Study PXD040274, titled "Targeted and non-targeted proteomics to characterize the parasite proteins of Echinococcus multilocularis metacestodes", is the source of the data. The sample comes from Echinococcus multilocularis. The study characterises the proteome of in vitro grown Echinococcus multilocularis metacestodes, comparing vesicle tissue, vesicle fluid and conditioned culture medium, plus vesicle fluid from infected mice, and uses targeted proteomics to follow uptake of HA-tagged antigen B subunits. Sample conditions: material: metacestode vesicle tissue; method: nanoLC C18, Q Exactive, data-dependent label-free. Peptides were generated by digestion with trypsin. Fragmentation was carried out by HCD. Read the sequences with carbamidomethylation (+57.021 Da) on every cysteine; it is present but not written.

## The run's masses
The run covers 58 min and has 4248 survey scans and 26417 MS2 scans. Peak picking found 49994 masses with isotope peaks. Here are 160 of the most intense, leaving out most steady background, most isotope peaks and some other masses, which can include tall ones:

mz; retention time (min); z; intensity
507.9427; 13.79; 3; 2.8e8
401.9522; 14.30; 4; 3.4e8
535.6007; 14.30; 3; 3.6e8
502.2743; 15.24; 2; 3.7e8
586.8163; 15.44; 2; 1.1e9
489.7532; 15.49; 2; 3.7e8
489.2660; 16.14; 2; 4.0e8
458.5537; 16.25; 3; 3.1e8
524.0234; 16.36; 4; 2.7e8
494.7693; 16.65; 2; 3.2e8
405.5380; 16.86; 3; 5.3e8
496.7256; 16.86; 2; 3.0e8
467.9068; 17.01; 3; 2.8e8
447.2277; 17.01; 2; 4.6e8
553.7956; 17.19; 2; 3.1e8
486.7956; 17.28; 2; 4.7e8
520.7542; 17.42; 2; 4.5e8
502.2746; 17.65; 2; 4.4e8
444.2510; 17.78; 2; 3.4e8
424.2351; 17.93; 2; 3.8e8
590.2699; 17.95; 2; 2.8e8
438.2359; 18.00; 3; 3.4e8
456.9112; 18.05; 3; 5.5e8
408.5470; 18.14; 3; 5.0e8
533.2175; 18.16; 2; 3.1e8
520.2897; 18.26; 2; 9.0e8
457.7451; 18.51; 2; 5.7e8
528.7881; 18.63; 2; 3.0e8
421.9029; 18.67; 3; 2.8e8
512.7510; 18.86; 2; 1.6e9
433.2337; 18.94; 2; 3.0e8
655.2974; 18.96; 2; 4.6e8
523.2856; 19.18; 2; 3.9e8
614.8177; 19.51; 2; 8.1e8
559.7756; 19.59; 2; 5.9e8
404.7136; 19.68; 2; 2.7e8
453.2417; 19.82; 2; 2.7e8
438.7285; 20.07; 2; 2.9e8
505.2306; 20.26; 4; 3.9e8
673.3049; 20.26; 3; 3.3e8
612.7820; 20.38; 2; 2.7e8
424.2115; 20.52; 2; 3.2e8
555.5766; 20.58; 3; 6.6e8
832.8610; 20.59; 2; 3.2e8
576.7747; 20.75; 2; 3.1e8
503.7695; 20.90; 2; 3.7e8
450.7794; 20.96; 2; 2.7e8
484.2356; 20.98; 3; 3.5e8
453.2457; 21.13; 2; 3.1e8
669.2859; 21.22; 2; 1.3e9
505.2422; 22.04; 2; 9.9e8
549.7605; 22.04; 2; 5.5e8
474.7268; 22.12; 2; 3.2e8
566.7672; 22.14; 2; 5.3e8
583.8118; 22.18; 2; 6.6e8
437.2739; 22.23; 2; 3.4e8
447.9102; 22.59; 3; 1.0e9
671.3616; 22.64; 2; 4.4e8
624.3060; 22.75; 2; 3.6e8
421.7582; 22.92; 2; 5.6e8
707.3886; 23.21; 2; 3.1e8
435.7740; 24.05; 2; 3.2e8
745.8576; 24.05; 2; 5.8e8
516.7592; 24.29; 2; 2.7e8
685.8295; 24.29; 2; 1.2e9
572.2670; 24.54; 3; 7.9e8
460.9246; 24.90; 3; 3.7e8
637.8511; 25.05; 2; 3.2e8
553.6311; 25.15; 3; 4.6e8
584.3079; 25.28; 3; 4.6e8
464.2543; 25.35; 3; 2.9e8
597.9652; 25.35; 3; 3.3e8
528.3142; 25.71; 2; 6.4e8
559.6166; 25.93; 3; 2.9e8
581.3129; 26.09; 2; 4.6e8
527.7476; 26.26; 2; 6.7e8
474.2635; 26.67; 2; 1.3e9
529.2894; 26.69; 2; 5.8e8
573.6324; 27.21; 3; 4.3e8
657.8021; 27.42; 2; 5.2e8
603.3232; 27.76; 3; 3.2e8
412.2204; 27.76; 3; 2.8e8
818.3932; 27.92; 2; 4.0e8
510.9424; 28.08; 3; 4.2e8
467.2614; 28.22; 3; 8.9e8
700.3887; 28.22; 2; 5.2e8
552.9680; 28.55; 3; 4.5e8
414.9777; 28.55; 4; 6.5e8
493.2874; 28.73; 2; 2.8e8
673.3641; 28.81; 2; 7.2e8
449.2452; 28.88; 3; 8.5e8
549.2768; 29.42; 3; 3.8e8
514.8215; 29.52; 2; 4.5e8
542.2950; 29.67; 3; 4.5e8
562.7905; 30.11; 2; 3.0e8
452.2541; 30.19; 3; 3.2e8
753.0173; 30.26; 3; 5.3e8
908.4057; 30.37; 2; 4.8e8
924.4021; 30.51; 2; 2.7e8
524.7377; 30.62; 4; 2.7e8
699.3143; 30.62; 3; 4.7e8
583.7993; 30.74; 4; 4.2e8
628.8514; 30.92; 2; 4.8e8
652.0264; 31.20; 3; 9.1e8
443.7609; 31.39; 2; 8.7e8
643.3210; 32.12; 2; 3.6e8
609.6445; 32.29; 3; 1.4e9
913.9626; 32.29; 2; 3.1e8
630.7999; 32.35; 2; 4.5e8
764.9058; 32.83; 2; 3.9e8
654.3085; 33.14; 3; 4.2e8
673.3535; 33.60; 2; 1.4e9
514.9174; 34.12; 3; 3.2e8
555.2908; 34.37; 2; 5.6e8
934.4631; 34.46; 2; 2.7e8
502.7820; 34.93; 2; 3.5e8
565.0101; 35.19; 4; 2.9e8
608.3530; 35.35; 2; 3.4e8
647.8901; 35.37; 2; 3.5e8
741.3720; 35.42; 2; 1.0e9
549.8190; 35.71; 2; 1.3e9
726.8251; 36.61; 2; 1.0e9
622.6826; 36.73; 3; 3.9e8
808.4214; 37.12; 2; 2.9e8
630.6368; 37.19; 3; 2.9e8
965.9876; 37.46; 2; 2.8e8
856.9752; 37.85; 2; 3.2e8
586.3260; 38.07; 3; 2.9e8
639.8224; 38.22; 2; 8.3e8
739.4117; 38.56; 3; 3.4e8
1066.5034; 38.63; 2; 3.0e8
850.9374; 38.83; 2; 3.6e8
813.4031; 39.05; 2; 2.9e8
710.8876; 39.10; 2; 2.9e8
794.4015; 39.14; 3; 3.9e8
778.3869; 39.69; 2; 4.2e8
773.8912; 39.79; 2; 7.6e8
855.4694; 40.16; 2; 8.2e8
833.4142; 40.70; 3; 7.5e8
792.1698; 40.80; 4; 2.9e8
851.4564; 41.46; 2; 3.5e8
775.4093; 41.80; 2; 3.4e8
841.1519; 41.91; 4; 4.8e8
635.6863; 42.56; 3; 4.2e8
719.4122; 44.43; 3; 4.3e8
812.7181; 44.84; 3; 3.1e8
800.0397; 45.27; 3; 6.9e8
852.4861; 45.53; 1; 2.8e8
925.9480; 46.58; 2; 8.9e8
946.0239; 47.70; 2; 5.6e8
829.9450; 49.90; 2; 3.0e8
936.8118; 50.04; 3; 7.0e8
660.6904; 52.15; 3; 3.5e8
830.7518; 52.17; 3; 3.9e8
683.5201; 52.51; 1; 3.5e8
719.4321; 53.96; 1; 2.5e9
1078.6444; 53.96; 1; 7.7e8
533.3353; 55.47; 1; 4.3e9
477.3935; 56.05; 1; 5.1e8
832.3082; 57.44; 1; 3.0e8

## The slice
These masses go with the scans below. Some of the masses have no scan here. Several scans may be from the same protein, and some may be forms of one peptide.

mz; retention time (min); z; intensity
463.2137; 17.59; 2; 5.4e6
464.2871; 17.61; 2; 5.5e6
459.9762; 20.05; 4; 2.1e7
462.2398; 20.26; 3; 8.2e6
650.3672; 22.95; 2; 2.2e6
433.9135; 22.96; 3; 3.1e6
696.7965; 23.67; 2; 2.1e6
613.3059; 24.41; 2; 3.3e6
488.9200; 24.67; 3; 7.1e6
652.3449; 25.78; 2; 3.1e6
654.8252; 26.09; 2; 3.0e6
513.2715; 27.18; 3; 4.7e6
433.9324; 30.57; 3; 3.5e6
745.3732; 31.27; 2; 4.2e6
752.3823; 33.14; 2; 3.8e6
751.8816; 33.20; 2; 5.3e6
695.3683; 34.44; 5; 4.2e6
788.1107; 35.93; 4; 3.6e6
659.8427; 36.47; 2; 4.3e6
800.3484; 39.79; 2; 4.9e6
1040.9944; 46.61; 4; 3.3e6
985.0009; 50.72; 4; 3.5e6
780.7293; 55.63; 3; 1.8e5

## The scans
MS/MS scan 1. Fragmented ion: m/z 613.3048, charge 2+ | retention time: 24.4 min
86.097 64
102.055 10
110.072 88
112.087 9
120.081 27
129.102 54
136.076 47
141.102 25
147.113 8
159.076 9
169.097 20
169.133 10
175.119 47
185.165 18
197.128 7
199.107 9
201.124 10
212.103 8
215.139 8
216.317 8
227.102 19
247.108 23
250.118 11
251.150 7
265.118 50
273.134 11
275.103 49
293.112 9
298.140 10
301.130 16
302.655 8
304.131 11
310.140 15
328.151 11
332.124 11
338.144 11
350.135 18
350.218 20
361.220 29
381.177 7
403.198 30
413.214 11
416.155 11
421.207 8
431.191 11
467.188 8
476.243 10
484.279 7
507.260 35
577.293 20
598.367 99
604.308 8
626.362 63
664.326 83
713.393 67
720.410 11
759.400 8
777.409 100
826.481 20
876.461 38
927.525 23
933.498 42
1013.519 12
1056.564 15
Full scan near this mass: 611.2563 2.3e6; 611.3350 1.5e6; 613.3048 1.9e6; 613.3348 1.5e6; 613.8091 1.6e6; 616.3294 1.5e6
Fragment matches:
86.097,immonium L/I
102.055,a1
112.087,immonium R-NH3
136.076,immonium Y
175.119,y1
201.124,internal-IS
265.118,a2
275.103,b2-H2O
293.112,b2
332.124,b3-H2O
350.135,b3
361.220,y3
431.191,b4-H2O
476.243,y4
577.293,y5
604.308,precursor-H2O++
664.326,y6
759.400,y7-H2O
777.409,y7
933.498,y9
Proposed peptides:
1. EYGVISTDVSR, 99%
Protein: SUN domain containing protein 1 (A0A068Y983)

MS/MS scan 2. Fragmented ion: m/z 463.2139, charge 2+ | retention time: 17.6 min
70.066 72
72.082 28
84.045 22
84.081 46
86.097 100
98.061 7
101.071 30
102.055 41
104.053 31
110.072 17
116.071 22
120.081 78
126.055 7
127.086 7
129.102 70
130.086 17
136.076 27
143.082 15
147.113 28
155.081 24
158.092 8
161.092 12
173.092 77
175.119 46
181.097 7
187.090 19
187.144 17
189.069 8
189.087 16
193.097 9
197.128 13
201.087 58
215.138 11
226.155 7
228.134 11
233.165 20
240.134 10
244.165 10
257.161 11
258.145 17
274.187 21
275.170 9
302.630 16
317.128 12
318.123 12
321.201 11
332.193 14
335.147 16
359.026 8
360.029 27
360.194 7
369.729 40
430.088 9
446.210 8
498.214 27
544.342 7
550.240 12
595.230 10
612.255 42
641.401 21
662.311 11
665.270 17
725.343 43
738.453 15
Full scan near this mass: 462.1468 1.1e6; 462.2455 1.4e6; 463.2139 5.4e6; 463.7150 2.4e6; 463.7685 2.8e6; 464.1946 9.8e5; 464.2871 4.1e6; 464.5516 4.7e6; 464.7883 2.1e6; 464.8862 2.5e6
Fragment matches:
84.045,immonium E-H2O
86.097,immonium L/I
102.055,immonium E
136.076,immonium Y
158.092,y1-NH3
173.092,a2
175.119,y1
201.087,b2
318.123,y2-NH3
335.147,y2
498.214,y3
595.230,y4-NH3
612.255,y4
725.343,y5
Proposed peptides:
1. AELNYCR, 99%
Protein: Pyruvate kinase (EmuJ_001035200, A0A068YH36)

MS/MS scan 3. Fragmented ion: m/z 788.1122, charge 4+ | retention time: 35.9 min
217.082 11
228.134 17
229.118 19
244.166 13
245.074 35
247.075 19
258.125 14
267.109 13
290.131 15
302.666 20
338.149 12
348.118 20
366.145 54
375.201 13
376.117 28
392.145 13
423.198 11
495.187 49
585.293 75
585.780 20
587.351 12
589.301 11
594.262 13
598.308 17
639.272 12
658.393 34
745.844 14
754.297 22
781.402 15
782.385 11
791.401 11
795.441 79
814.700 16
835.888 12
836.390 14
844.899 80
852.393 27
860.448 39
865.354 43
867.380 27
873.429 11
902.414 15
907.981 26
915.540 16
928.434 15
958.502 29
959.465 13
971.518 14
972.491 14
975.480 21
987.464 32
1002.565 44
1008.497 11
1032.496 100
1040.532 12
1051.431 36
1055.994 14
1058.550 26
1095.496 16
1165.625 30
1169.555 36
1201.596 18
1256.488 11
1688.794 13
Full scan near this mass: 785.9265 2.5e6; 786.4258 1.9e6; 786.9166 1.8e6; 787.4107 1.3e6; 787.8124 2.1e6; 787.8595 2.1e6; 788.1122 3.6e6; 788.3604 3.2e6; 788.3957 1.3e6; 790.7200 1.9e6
Fragment matches: -
Proposed peptides: unidentified

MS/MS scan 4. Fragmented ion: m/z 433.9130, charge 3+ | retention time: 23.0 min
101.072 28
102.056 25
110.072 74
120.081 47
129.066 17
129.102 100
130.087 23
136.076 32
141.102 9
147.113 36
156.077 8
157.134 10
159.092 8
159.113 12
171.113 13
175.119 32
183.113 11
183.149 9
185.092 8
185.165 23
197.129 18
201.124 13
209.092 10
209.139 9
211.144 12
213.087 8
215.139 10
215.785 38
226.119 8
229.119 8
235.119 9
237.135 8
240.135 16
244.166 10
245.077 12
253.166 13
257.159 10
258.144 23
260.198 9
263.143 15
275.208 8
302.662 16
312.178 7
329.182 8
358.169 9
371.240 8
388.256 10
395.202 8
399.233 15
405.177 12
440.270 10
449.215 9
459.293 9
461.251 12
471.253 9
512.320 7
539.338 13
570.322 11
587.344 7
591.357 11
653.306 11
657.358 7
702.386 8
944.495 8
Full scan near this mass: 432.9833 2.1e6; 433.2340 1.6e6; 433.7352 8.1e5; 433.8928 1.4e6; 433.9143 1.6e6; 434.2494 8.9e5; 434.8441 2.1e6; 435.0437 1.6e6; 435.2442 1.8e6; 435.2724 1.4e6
Fragment matches:
101.072,immonium Q
102.056,immonium E
129.102,y1-H2O
130.087,y1-NH3
147.113,y1
257.159,y2-H2O
258.144,y2-NH3
388.256,y3
459.293,y4
471.253,b4
570.322,y5-NH3
587.344,y5
944.495,y8
Proposed peptides:
1. LNKDLEQALQK, 90%
Protein: SUN domain containing protein 1 (A0A068Y983)

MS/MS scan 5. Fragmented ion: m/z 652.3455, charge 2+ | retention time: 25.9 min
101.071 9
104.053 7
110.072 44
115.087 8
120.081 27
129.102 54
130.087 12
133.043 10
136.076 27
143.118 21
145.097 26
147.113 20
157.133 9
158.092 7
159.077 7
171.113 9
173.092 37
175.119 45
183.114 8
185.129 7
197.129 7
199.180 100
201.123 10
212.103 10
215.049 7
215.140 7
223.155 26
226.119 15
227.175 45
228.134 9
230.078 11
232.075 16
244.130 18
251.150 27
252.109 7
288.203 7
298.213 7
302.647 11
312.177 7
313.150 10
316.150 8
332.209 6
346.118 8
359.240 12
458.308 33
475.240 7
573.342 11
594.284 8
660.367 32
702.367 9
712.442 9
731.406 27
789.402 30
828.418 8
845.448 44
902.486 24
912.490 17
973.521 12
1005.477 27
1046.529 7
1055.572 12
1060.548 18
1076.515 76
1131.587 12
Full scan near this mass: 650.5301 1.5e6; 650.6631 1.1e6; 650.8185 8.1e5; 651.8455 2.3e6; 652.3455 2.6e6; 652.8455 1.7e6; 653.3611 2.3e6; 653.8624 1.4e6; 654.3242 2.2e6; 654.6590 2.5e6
Fragment matches:
110.072,immonium H
136.076,immonium Y
145.097,a2
158.092,y1-NH3
173.092,b2
175.119,y1
226.119,b3-H2O
244.130,b3
312.177,y2
313.150,b4-H2O
475.240,y3
702.367,y5
789.402,y6
902.486,y7
973.521,y8
1060.548,y9
1131.587,y10
Proposed peptides:
1. TAASALSNLYHR, 90%
Protein: SUN domain containing protein 1 (A0A068Y983)
Likely co-fragmented peptide: LIACNASDVALR (2+, m/z 651.85): b2 227.175, y2 288.203, b3 298.213, y3 359.240, y4 458.308, y6 660.367, y7 731.406, y8 845.448, y9 1005.477, y10 1076.515

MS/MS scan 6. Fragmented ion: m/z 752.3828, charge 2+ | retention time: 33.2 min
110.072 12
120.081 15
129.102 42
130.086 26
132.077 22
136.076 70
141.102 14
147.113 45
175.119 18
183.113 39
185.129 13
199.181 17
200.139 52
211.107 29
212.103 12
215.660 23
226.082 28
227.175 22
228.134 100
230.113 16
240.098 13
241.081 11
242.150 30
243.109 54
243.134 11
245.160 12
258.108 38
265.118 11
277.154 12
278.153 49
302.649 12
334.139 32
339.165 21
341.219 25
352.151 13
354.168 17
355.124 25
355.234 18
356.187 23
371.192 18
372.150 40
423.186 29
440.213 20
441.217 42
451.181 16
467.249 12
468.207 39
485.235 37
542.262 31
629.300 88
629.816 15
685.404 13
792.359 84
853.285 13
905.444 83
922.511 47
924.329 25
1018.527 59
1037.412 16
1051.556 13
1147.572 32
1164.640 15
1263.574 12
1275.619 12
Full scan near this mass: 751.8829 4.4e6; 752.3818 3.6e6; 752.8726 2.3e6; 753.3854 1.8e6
Fragment matches:
129.102,y1-H2O
130.086,y1-NH3
136.076,immonium Y
147.113,y1
199.181,internal-IL-CO
200.139,a2
211.107,b2-NH3
227.175,internal-IL
228.134,b2
230.113,internal-QE-CO
240.098,internal-QE-H2O
243.109,internal-NQ
243.134,internal-EI
258.108,internal-QE
265.118,internal-TY
277.154,internal-LY
278.153,y2
334.139,internal-YST-H2O
339.165,b3-NH3
352.151,internal-YST
371.192,internal-QEI
372.150,internal-NQE
441.217,y3
468.207,b4-NH3
485.235,b4
542.262,y4
629.300,y5
792.359,y6
905.444,y7
1018.527,y8
1147.572,y9
1275.619,y10
Proposed peptides:
1. INQEILYSTYMK with an M+1 precursor, 99%
Protein: Pyruvate kinase (EmuJ_001035200, A0A068YH36)

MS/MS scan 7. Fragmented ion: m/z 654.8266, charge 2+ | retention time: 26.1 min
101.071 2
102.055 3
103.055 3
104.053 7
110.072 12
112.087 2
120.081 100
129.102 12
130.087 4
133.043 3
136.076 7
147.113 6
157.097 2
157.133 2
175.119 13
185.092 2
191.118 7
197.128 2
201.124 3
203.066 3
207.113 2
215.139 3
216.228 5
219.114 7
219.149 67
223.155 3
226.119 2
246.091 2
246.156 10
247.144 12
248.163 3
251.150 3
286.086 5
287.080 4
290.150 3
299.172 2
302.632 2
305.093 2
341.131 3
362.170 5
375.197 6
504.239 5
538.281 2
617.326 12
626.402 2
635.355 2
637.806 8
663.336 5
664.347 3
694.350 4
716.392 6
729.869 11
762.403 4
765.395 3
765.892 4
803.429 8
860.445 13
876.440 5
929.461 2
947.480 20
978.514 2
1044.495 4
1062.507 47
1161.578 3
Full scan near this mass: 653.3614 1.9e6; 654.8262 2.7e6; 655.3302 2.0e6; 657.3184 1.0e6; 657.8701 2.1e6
Fragment matches:
102.055,immonium E
112.087,immonium R-NH3
120.081,immonium F
175.119,y1
203.066,internal-DS
219.149,a2
246.156,y2
247.144,b2
362.170,b3
375.197,y3
504.239,y4
617.326,y5
716.392,y6
803.429,y7
860.445,y8
929.461,y9-H2O
947.480,y9
1044.495,y10-H2O
1062.507,y10
1161.578,y11
Proposed peptides:
1. FVDSGSVIEEAR, 99%
Protein: Pyruvate kinase (EmuJ_001035200, A0A068YH36)

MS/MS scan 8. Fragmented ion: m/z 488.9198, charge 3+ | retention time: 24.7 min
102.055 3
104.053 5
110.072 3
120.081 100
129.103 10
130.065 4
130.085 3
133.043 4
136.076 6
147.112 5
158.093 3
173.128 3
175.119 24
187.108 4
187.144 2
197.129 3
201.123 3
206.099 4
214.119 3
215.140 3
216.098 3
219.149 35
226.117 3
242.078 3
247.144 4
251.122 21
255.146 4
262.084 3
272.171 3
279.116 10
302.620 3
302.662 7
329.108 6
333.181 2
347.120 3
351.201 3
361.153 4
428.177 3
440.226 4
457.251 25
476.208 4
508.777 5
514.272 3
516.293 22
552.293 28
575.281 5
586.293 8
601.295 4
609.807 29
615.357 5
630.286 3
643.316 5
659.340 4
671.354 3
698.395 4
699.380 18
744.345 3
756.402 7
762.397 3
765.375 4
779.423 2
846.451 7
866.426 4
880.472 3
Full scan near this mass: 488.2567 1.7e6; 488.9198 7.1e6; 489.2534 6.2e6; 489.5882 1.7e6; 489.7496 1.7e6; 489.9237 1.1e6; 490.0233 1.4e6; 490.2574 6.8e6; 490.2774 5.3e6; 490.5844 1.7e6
Fragment matches:
102.055,immonium E
120.081,immonium F
158.093,y1-NH3
175.119,y1
187.108,internal-SV
219.149,a2
247.144,b2
347.120,internal-DSGS
508.777,y9++
514.272,y4-NH3
552.293,y10++
601.295,y11-NH3++
609.807,y11++
643.316,y5-NH3
659.340,y12++
756.402,y6-NH3
Proposed peptides:
1. FVDSGSVIEEARR, 90%
Protein: Pyruvate kinase (EmuJ_001035200, A0A068YH36)

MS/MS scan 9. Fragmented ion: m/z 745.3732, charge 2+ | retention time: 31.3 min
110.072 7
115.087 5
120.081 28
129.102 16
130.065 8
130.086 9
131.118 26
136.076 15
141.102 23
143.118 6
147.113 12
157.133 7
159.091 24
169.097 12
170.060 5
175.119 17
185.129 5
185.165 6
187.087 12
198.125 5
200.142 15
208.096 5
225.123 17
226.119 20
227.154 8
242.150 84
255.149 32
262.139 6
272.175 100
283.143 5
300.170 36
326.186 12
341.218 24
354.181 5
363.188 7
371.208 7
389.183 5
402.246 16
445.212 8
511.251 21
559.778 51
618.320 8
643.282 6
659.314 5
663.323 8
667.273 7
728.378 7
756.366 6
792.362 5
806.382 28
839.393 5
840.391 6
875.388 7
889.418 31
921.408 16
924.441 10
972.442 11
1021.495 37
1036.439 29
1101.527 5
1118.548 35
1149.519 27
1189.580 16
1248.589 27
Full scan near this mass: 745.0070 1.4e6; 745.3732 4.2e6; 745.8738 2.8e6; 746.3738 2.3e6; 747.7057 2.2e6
Fragment matches:
175.119,y1
225.123,b2-NH3
242.150,b2
341.218,b3
402.246,y3
618.320,y5
806.382,y7
921.408,y8
1036.439,y9
1149.519,y10
1248.589,y11
Proposed peptides:
1. LQVIDDGMTDLNR, 98%
Protein: SUN domain containing protein 1 (A0A068Y983)
Likely co-fragmented peptide: WIAPPGNYNITDK (2+, m/z 744.88): y1 147.113, y2 262.139, b2 300.170, y3 363.188, b3 371.208, y8 924.441, y9 1021.495, y10 1118.548, y11 1189.580

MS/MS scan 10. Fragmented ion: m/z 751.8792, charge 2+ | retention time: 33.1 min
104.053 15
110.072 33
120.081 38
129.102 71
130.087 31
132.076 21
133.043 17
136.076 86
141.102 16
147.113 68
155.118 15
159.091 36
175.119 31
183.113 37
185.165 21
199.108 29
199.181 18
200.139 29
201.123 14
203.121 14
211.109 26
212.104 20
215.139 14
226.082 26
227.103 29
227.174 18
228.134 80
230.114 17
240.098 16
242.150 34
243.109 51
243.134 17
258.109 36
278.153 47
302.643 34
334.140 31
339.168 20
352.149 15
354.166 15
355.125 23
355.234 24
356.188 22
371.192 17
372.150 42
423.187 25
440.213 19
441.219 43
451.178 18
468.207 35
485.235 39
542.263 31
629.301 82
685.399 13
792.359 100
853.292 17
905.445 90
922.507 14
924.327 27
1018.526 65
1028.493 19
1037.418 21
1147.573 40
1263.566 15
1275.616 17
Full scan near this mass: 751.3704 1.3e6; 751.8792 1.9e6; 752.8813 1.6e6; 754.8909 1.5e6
Fragment matches:
104.053,immonium M
129.102,y1-H2O
130.087,y1-NH3
136.076,immonium Y
147.113,y1
199.181,internal-IL-CO
200.139,a2
211.109,b2-NH3
215.139,internal-EI-CO
227.174,internal-IL
228.134,b2
230.114,internal-QE-CO
240.098,internal-QE-H2O
243.109,internal-NQ
243.134,internal-EI
258.109,internal-QE
278.153,y2
334.140,internal-YST-H2O
339.168,b3-NH3
352.149,internal-YST
356.188,b3
371.192,internal-QEI
372.150,internal-NQE
441.219,y3
468.207,b4-NH3
485.235,b4
542.263,y4
629.301,y5
792.359,y6
905.445,y7
1018.526,y8
1147.573,y9
1275.616,y10
Proposed peptides:
1. INQEILYSTYMK, 99%
Protein: Pyruvate kinase (EmuJ_001035200, A0A068YH36)

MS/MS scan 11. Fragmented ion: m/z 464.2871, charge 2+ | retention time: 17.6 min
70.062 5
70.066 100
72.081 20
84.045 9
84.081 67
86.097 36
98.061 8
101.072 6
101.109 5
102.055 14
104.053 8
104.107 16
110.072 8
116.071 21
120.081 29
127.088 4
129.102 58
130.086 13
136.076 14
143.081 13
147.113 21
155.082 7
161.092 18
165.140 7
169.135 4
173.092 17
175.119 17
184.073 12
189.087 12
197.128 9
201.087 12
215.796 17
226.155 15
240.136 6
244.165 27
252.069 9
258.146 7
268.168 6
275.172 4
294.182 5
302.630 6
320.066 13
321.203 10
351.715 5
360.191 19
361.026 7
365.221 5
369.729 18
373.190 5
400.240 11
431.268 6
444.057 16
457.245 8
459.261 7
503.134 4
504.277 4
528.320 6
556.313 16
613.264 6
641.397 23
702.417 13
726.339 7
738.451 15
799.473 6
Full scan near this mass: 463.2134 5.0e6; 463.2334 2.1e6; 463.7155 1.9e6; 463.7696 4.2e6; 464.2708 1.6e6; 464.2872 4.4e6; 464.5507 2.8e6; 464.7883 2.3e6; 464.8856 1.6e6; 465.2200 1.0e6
Fragment matches:
70.066,immonium P
72.081,immonium V
84.081,immonium K-NH3
101.109,a1
129.102,y1-H2O
130.086,y1-NH3
136.076,immonium Y
147.113,y1
226.155,b2
244.165,y2
294.182,internal-PPV
351.715,y6++
360.191,internal-PVY
400.240,y7++
457.245,internal-PPVY
459.261,internal-PVYV
556.313,internal-PPVYV
702.417,y6
799.473,y7
Proposed peptides:
1. KPPVYVPK, 98%
Protein: Large ribosomal subunit protein eL6 (EmuJ_000446300, A0A068XXS3)

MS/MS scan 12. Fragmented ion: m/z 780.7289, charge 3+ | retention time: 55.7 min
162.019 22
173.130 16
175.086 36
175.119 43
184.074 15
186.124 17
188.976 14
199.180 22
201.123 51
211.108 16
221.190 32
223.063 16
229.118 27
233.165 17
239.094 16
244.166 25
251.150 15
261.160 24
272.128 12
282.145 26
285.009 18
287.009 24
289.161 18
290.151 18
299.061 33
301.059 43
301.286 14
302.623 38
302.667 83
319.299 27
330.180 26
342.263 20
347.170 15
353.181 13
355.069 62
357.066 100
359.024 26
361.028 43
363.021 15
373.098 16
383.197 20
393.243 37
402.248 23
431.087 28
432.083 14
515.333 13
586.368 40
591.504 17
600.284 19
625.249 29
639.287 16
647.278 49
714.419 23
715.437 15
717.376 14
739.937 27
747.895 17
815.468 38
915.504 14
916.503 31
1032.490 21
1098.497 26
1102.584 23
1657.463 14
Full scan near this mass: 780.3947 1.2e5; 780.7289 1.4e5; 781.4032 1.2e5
Fragment matches: -
Proposed peptides: not identified

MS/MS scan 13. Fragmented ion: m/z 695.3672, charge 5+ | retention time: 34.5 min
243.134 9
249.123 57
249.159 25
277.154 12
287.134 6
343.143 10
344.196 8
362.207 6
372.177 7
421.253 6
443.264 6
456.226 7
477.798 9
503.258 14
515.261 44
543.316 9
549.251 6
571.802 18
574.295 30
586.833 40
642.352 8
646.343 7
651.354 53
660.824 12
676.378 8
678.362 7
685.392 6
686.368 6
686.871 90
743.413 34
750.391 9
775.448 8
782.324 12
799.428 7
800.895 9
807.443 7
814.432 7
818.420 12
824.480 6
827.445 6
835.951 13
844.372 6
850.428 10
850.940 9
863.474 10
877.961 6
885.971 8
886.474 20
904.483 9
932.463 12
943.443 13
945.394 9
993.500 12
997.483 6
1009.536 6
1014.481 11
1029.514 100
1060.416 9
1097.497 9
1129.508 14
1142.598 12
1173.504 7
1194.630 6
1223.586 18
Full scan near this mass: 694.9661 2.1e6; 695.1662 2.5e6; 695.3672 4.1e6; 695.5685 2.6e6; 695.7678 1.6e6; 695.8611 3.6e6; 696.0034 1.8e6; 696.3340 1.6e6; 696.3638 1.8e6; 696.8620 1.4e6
Fragment matches:
249.159,a2
277.154,b2
287.134,internal-TGQ
344.196,internal-PVF
421.253,y7++
443.264,internal-PVFV
477.798,y8++
543.316,y9++
586.833,y10++
642.352,y11-H2O++
651.354,y11++
678.362,y12-NH3++
686.871,y12++
743.413,y13++
800.895,b14++
807.443,y14++
824.480,y7-NH3
827.445,y15-NH3++
835.951,y15++
844.372,b7
850.428,b15++
877.961,y16-NH3++
886.474,y16++
943.443,b8
993.500,b18++
1009.536,y18++
1014.481,b9
1129.508,b10
Proposed peptides:
1. YIVGHCNVADKPVFVTGQLAESMISKPRPTR with an M+2 precursor, 99%
Protein: Pyruvate kinase (EmuJ_001035200, A0A068YH36)

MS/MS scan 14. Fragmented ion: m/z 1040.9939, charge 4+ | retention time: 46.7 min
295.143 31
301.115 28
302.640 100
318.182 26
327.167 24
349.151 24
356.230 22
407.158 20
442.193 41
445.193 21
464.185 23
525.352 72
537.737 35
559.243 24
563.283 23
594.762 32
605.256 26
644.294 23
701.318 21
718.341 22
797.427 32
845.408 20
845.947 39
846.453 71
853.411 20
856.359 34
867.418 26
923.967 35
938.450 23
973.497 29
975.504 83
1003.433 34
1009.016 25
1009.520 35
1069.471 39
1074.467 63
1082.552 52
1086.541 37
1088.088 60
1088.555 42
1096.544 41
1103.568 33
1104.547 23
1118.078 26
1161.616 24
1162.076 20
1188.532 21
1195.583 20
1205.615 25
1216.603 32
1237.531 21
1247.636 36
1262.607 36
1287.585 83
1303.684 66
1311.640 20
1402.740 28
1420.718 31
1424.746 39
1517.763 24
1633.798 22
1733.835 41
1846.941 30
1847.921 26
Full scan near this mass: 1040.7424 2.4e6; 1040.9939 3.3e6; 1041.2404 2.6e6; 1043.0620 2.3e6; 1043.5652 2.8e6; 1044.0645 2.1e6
Fragment matches: -
Proposed peptides: unidentified

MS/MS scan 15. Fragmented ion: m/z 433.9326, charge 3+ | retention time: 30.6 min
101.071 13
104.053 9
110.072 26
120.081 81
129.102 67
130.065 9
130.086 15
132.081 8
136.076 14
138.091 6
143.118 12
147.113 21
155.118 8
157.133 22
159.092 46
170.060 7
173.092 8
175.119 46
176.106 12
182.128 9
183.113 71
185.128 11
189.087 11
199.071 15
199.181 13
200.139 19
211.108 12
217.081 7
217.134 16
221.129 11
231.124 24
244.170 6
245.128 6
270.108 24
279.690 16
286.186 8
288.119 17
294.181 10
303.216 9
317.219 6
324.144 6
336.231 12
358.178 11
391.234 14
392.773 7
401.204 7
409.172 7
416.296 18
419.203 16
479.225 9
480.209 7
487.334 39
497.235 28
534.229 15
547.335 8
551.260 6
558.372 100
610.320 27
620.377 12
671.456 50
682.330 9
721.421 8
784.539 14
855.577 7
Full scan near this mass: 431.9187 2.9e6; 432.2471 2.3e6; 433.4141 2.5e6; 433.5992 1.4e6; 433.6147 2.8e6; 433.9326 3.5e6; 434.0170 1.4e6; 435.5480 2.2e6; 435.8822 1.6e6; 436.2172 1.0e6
Fragment matches:
101.071,a1
175.119,y1
200.139,a2
211.108,b2-NH3
244.170,y4++
270.108,internal-DTA-H2O
279.690,y5++
286.186,y2-NH3
288.119,internal-DTA
303.216,y2
336.231,y6++
392.773,y7++
401.204,internal-DTAL
416.296,y3
487.334,y4
497.235,b5-H2O
558.372,y5
610.320,b6-H2O
671.456,y6
784.539,y7
855.577,y8
Proposed peptides:
1. QVDTALIAAIKR with an M+1 precursor, 99%
Protein: Large ribosomal subunit protein eL6 (EmuJ_000446300, A0A068XXS3)

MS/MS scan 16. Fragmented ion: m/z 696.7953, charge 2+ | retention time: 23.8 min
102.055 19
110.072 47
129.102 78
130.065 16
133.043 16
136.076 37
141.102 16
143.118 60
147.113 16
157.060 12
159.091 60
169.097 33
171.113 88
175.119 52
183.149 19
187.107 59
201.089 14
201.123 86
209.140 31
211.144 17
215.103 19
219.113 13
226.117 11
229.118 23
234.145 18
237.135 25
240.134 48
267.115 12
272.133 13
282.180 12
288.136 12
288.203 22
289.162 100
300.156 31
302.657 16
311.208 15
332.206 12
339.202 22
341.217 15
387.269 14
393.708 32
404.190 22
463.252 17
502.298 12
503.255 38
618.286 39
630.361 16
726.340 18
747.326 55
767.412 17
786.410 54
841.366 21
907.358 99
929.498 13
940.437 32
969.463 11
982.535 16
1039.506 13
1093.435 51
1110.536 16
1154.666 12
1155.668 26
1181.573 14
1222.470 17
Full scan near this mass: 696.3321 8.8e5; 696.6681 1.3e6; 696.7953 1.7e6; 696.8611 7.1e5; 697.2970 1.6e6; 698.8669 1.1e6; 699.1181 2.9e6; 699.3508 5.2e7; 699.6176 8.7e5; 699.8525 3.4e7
Fragment matches:
102.055,immonium E
133.043,immonium C(cam)
143.118,a2
159.091,immonium W
171.113,b2
175.119,y1
272.133,y2-NH3
289.162,y2
300.156,b3
404.190,y3
503.255,y4
618.286,y5
747.326,y6
907.358,y7
1093.435,y8
1222.470,y9
Proposed peptides:
1. VAEWCEDVDNR, 99%
Protein: Pyruvate kinase (EmuJ_001035200, A0A068YH36)
Likely co-fragmented peptide: LPAAVVDNGTGYSK (2+, m/z 696.36): y1 147.113, b2 211.144, y2 234.145, b3 282.180, y7 726.340, y8 841.366, y9 940.437, y10 1039.506, y11 1110.536, y12 1181.573

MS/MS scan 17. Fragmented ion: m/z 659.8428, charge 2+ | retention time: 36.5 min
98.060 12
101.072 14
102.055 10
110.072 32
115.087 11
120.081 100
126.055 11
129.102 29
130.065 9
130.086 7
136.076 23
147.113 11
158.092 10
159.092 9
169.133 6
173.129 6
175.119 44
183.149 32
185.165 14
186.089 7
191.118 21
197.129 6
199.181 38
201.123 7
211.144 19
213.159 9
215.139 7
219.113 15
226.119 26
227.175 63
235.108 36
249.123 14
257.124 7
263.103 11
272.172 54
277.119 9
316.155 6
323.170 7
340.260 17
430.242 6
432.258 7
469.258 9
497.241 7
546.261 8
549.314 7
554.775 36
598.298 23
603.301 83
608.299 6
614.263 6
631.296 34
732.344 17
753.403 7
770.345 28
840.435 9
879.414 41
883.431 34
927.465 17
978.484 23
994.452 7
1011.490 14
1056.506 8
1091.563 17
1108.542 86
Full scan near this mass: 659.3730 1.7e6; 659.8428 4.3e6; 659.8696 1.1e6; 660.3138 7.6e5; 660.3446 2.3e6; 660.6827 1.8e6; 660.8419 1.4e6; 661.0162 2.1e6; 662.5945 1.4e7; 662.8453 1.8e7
Fragment matches:
101.072,immonium Q
102.055,immonium E
120.081,immonium F
158.092,y1-NH3
175.119,y1
183.149,a2
211.144,b2
226.119,internal-PQ
249.123,internal-EF-CO
277.119,internal-EF
323.170,internal-PPQ
469.258,y3
497.241,y8-H2O++
546.261,y9-NH3++
554.775,y9++
598.298,y4
603.301,y10++
608.299,internal-PPQLGD
770.345,y6
883.431,y7
1011.490,y8
1108.542,y9
Proposed peptides:
1. IPPQLGDEFFR, 99%
Protein: Large ribosomal subunit protein eL6 (EmuJ_000446300, A0A068XXS3)

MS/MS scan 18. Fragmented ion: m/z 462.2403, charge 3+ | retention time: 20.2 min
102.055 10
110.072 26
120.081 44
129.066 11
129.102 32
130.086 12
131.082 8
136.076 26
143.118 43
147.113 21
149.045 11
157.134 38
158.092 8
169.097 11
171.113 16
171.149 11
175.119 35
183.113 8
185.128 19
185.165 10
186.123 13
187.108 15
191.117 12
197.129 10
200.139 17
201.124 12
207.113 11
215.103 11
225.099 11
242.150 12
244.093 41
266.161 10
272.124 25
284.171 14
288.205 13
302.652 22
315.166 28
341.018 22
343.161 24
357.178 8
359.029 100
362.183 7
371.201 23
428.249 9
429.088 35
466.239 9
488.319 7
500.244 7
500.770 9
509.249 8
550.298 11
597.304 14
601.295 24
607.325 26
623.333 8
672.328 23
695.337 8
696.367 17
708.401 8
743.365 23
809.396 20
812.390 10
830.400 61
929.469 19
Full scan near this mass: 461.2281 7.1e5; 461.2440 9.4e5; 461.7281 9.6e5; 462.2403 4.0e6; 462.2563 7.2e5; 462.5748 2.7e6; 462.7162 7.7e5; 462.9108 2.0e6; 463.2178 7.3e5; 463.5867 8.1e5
Fragment matches:
102.055,immonium E
110.072,immonium H
129.102,y1-H2O
130.086,y1-NH3
147.113,y1
157.134,a2
185.128,b2
242.150,b3
244.093,internal-AGD
266.161,y2-H2O
272.124,internal-GDV
284.171,y2
343.161,internal-AGDV
357.178,b4
371.201,y3
500.244,y4
601.295,y5
672.328,y6
743.365,y7
812.390,y8-H2O
830.400,y8
929.469,y9
Proposed peptides:
1. IAGDVVSAATESHK, 99%
Protein: SUN domain containing protein 1 (A0A068Y983)

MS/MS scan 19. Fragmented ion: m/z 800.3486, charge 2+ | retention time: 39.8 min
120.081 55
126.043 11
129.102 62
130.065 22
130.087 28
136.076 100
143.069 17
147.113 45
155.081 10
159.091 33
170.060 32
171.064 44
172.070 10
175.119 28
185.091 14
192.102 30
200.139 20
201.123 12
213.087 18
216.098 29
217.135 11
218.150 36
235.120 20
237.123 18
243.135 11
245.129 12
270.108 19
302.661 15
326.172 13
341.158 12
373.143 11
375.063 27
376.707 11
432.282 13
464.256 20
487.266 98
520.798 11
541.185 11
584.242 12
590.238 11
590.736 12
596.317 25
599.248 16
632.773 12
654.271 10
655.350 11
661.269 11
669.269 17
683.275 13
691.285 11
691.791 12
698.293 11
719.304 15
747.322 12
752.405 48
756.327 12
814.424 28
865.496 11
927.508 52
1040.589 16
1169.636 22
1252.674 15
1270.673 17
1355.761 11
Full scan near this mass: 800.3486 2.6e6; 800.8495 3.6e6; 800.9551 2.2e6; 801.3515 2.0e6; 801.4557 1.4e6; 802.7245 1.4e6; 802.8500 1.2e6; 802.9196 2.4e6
Fragment matches: -
Proposed peptides: no confident match

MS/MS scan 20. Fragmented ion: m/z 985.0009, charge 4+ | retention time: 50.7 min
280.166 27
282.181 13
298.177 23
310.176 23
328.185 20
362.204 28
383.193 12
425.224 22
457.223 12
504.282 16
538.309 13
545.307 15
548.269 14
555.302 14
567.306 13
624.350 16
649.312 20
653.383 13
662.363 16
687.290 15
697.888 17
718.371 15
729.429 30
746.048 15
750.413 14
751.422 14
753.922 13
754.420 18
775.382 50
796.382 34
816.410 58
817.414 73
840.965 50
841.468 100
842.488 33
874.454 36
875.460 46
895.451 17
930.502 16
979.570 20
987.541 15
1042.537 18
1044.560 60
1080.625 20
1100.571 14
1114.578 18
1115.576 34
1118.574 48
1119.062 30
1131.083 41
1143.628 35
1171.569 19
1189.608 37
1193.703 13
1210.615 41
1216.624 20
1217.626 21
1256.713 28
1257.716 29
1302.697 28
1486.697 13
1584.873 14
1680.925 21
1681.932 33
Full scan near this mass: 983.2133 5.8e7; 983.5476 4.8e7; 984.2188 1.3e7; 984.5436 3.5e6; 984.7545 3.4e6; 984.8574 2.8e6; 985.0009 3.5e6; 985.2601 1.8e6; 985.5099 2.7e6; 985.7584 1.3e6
Fragment matches:
310.176,b5++
362.204,y4
548.269,y6
649.312,y7
796.382,y8
875.460,b8
895.451,y9
1100.571,b10
1131.083,y22++
1171.569,y11
1216.624,b24-NH3++
1486.697,y14
Proposed peptides:
1. LKETFANAPQSTTGDIPAGVLSHIDSIFEVFTADGTGK with an M+2 precursor, 90%
Protein: SUN domain containing protein 1 (A0A068Y983)

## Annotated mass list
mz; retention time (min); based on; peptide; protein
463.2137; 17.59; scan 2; AELNYCR; Pyruvate kinase (A0A068YH36)
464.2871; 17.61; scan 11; KPPVYVPK; Large ribosomal subunit protein eL6 (A0A068XXS3)
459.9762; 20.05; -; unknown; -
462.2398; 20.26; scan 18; IAGDVVSAATESHK; SUN domain containing protein 1 (A0A068Y983)
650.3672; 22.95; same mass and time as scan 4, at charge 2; LNKDLEQALQK; SUN domain containing protein 1 (A0A068Y983)
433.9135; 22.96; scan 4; LNKDLEQALQK; SUN domain containing protein 1 (A0A068Y983)
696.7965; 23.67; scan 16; VAEWCEDVDNR; Pyruvate kinase (A0A068YH36)
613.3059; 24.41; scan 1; EYGVISTDVSR; SUN domain containing protein 1 (A0A068Y983)
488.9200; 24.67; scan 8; FVDSGSVIEEARR; Pyruvate kinase (A0A068YH36)
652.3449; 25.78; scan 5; TAASALSNLYHR; SUN domain containing protein 1 (A0A068Y983)
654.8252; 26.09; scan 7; FVDSGSVIEEAR; Pyruvate kinase (A0A068YH36)
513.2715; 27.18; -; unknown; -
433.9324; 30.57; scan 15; QVDTALIAAIKR with an M+1 precursor; Large ribosomal subunit protein eL6 (A0A068XXS3)
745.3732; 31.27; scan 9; LQVIDDGMTDLNR; SUN domain containing protein 1 (A0A068Y983)
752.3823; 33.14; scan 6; INQEILYSTYMK with an M+1 precursor; Pyruvate kinase (A0A068YH36)
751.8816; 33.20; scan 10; INQEILYSTYMK; Pyruvate kinase (A0A068YH36)
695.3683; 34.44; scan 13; YIVGHCNVADKPVFVTGQLAESMISKPRPTR with an M+2 precursor; Pyruvate kinase (A0A068YH36)
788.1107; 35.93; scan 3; unknown; -
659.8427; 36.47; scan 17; IPPQLGDEFFR; Large ribosomal subunit protein eL6 (A0A068XXS3)
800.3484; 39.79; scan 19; unknown; -
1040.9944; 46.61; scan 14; unknown; -
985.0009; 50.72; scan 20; LKETFANAPQSTTGDIPAGVLSHIDSIFEVFTADGTGK with an M+2 precursor; SUN domain containing protein 1 (A0A068Y983)
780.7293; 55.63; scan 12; unknown; -

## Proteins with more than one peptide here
- Scans 1, 4, 5, 9, 18 and 20: 6 peptides of SUN domain containing protein 1 (A0A068Y983). These scans cover residues 332-343, 542-554, 573-583, 715-728, 754-764 and 839-876 of its 1053 residues.
- Scans 2, 6, 7, 8, 10, 13 and 16: 6 peptides of Pyruvate kinase (EmuJ_001035200, A0A068YH36). These scans cover residues 283-294, 311-323, 376-406, 460-466 and 547-557 of its 672 residues.
- Scans 11, 15 and 17: 3 peptides of Large ribosomal subunit protein eL6 (EmuJ_000446300, A0A068XXS3). These scans cover residues 9-16, 161-171 and 204-215 of its 243 residues.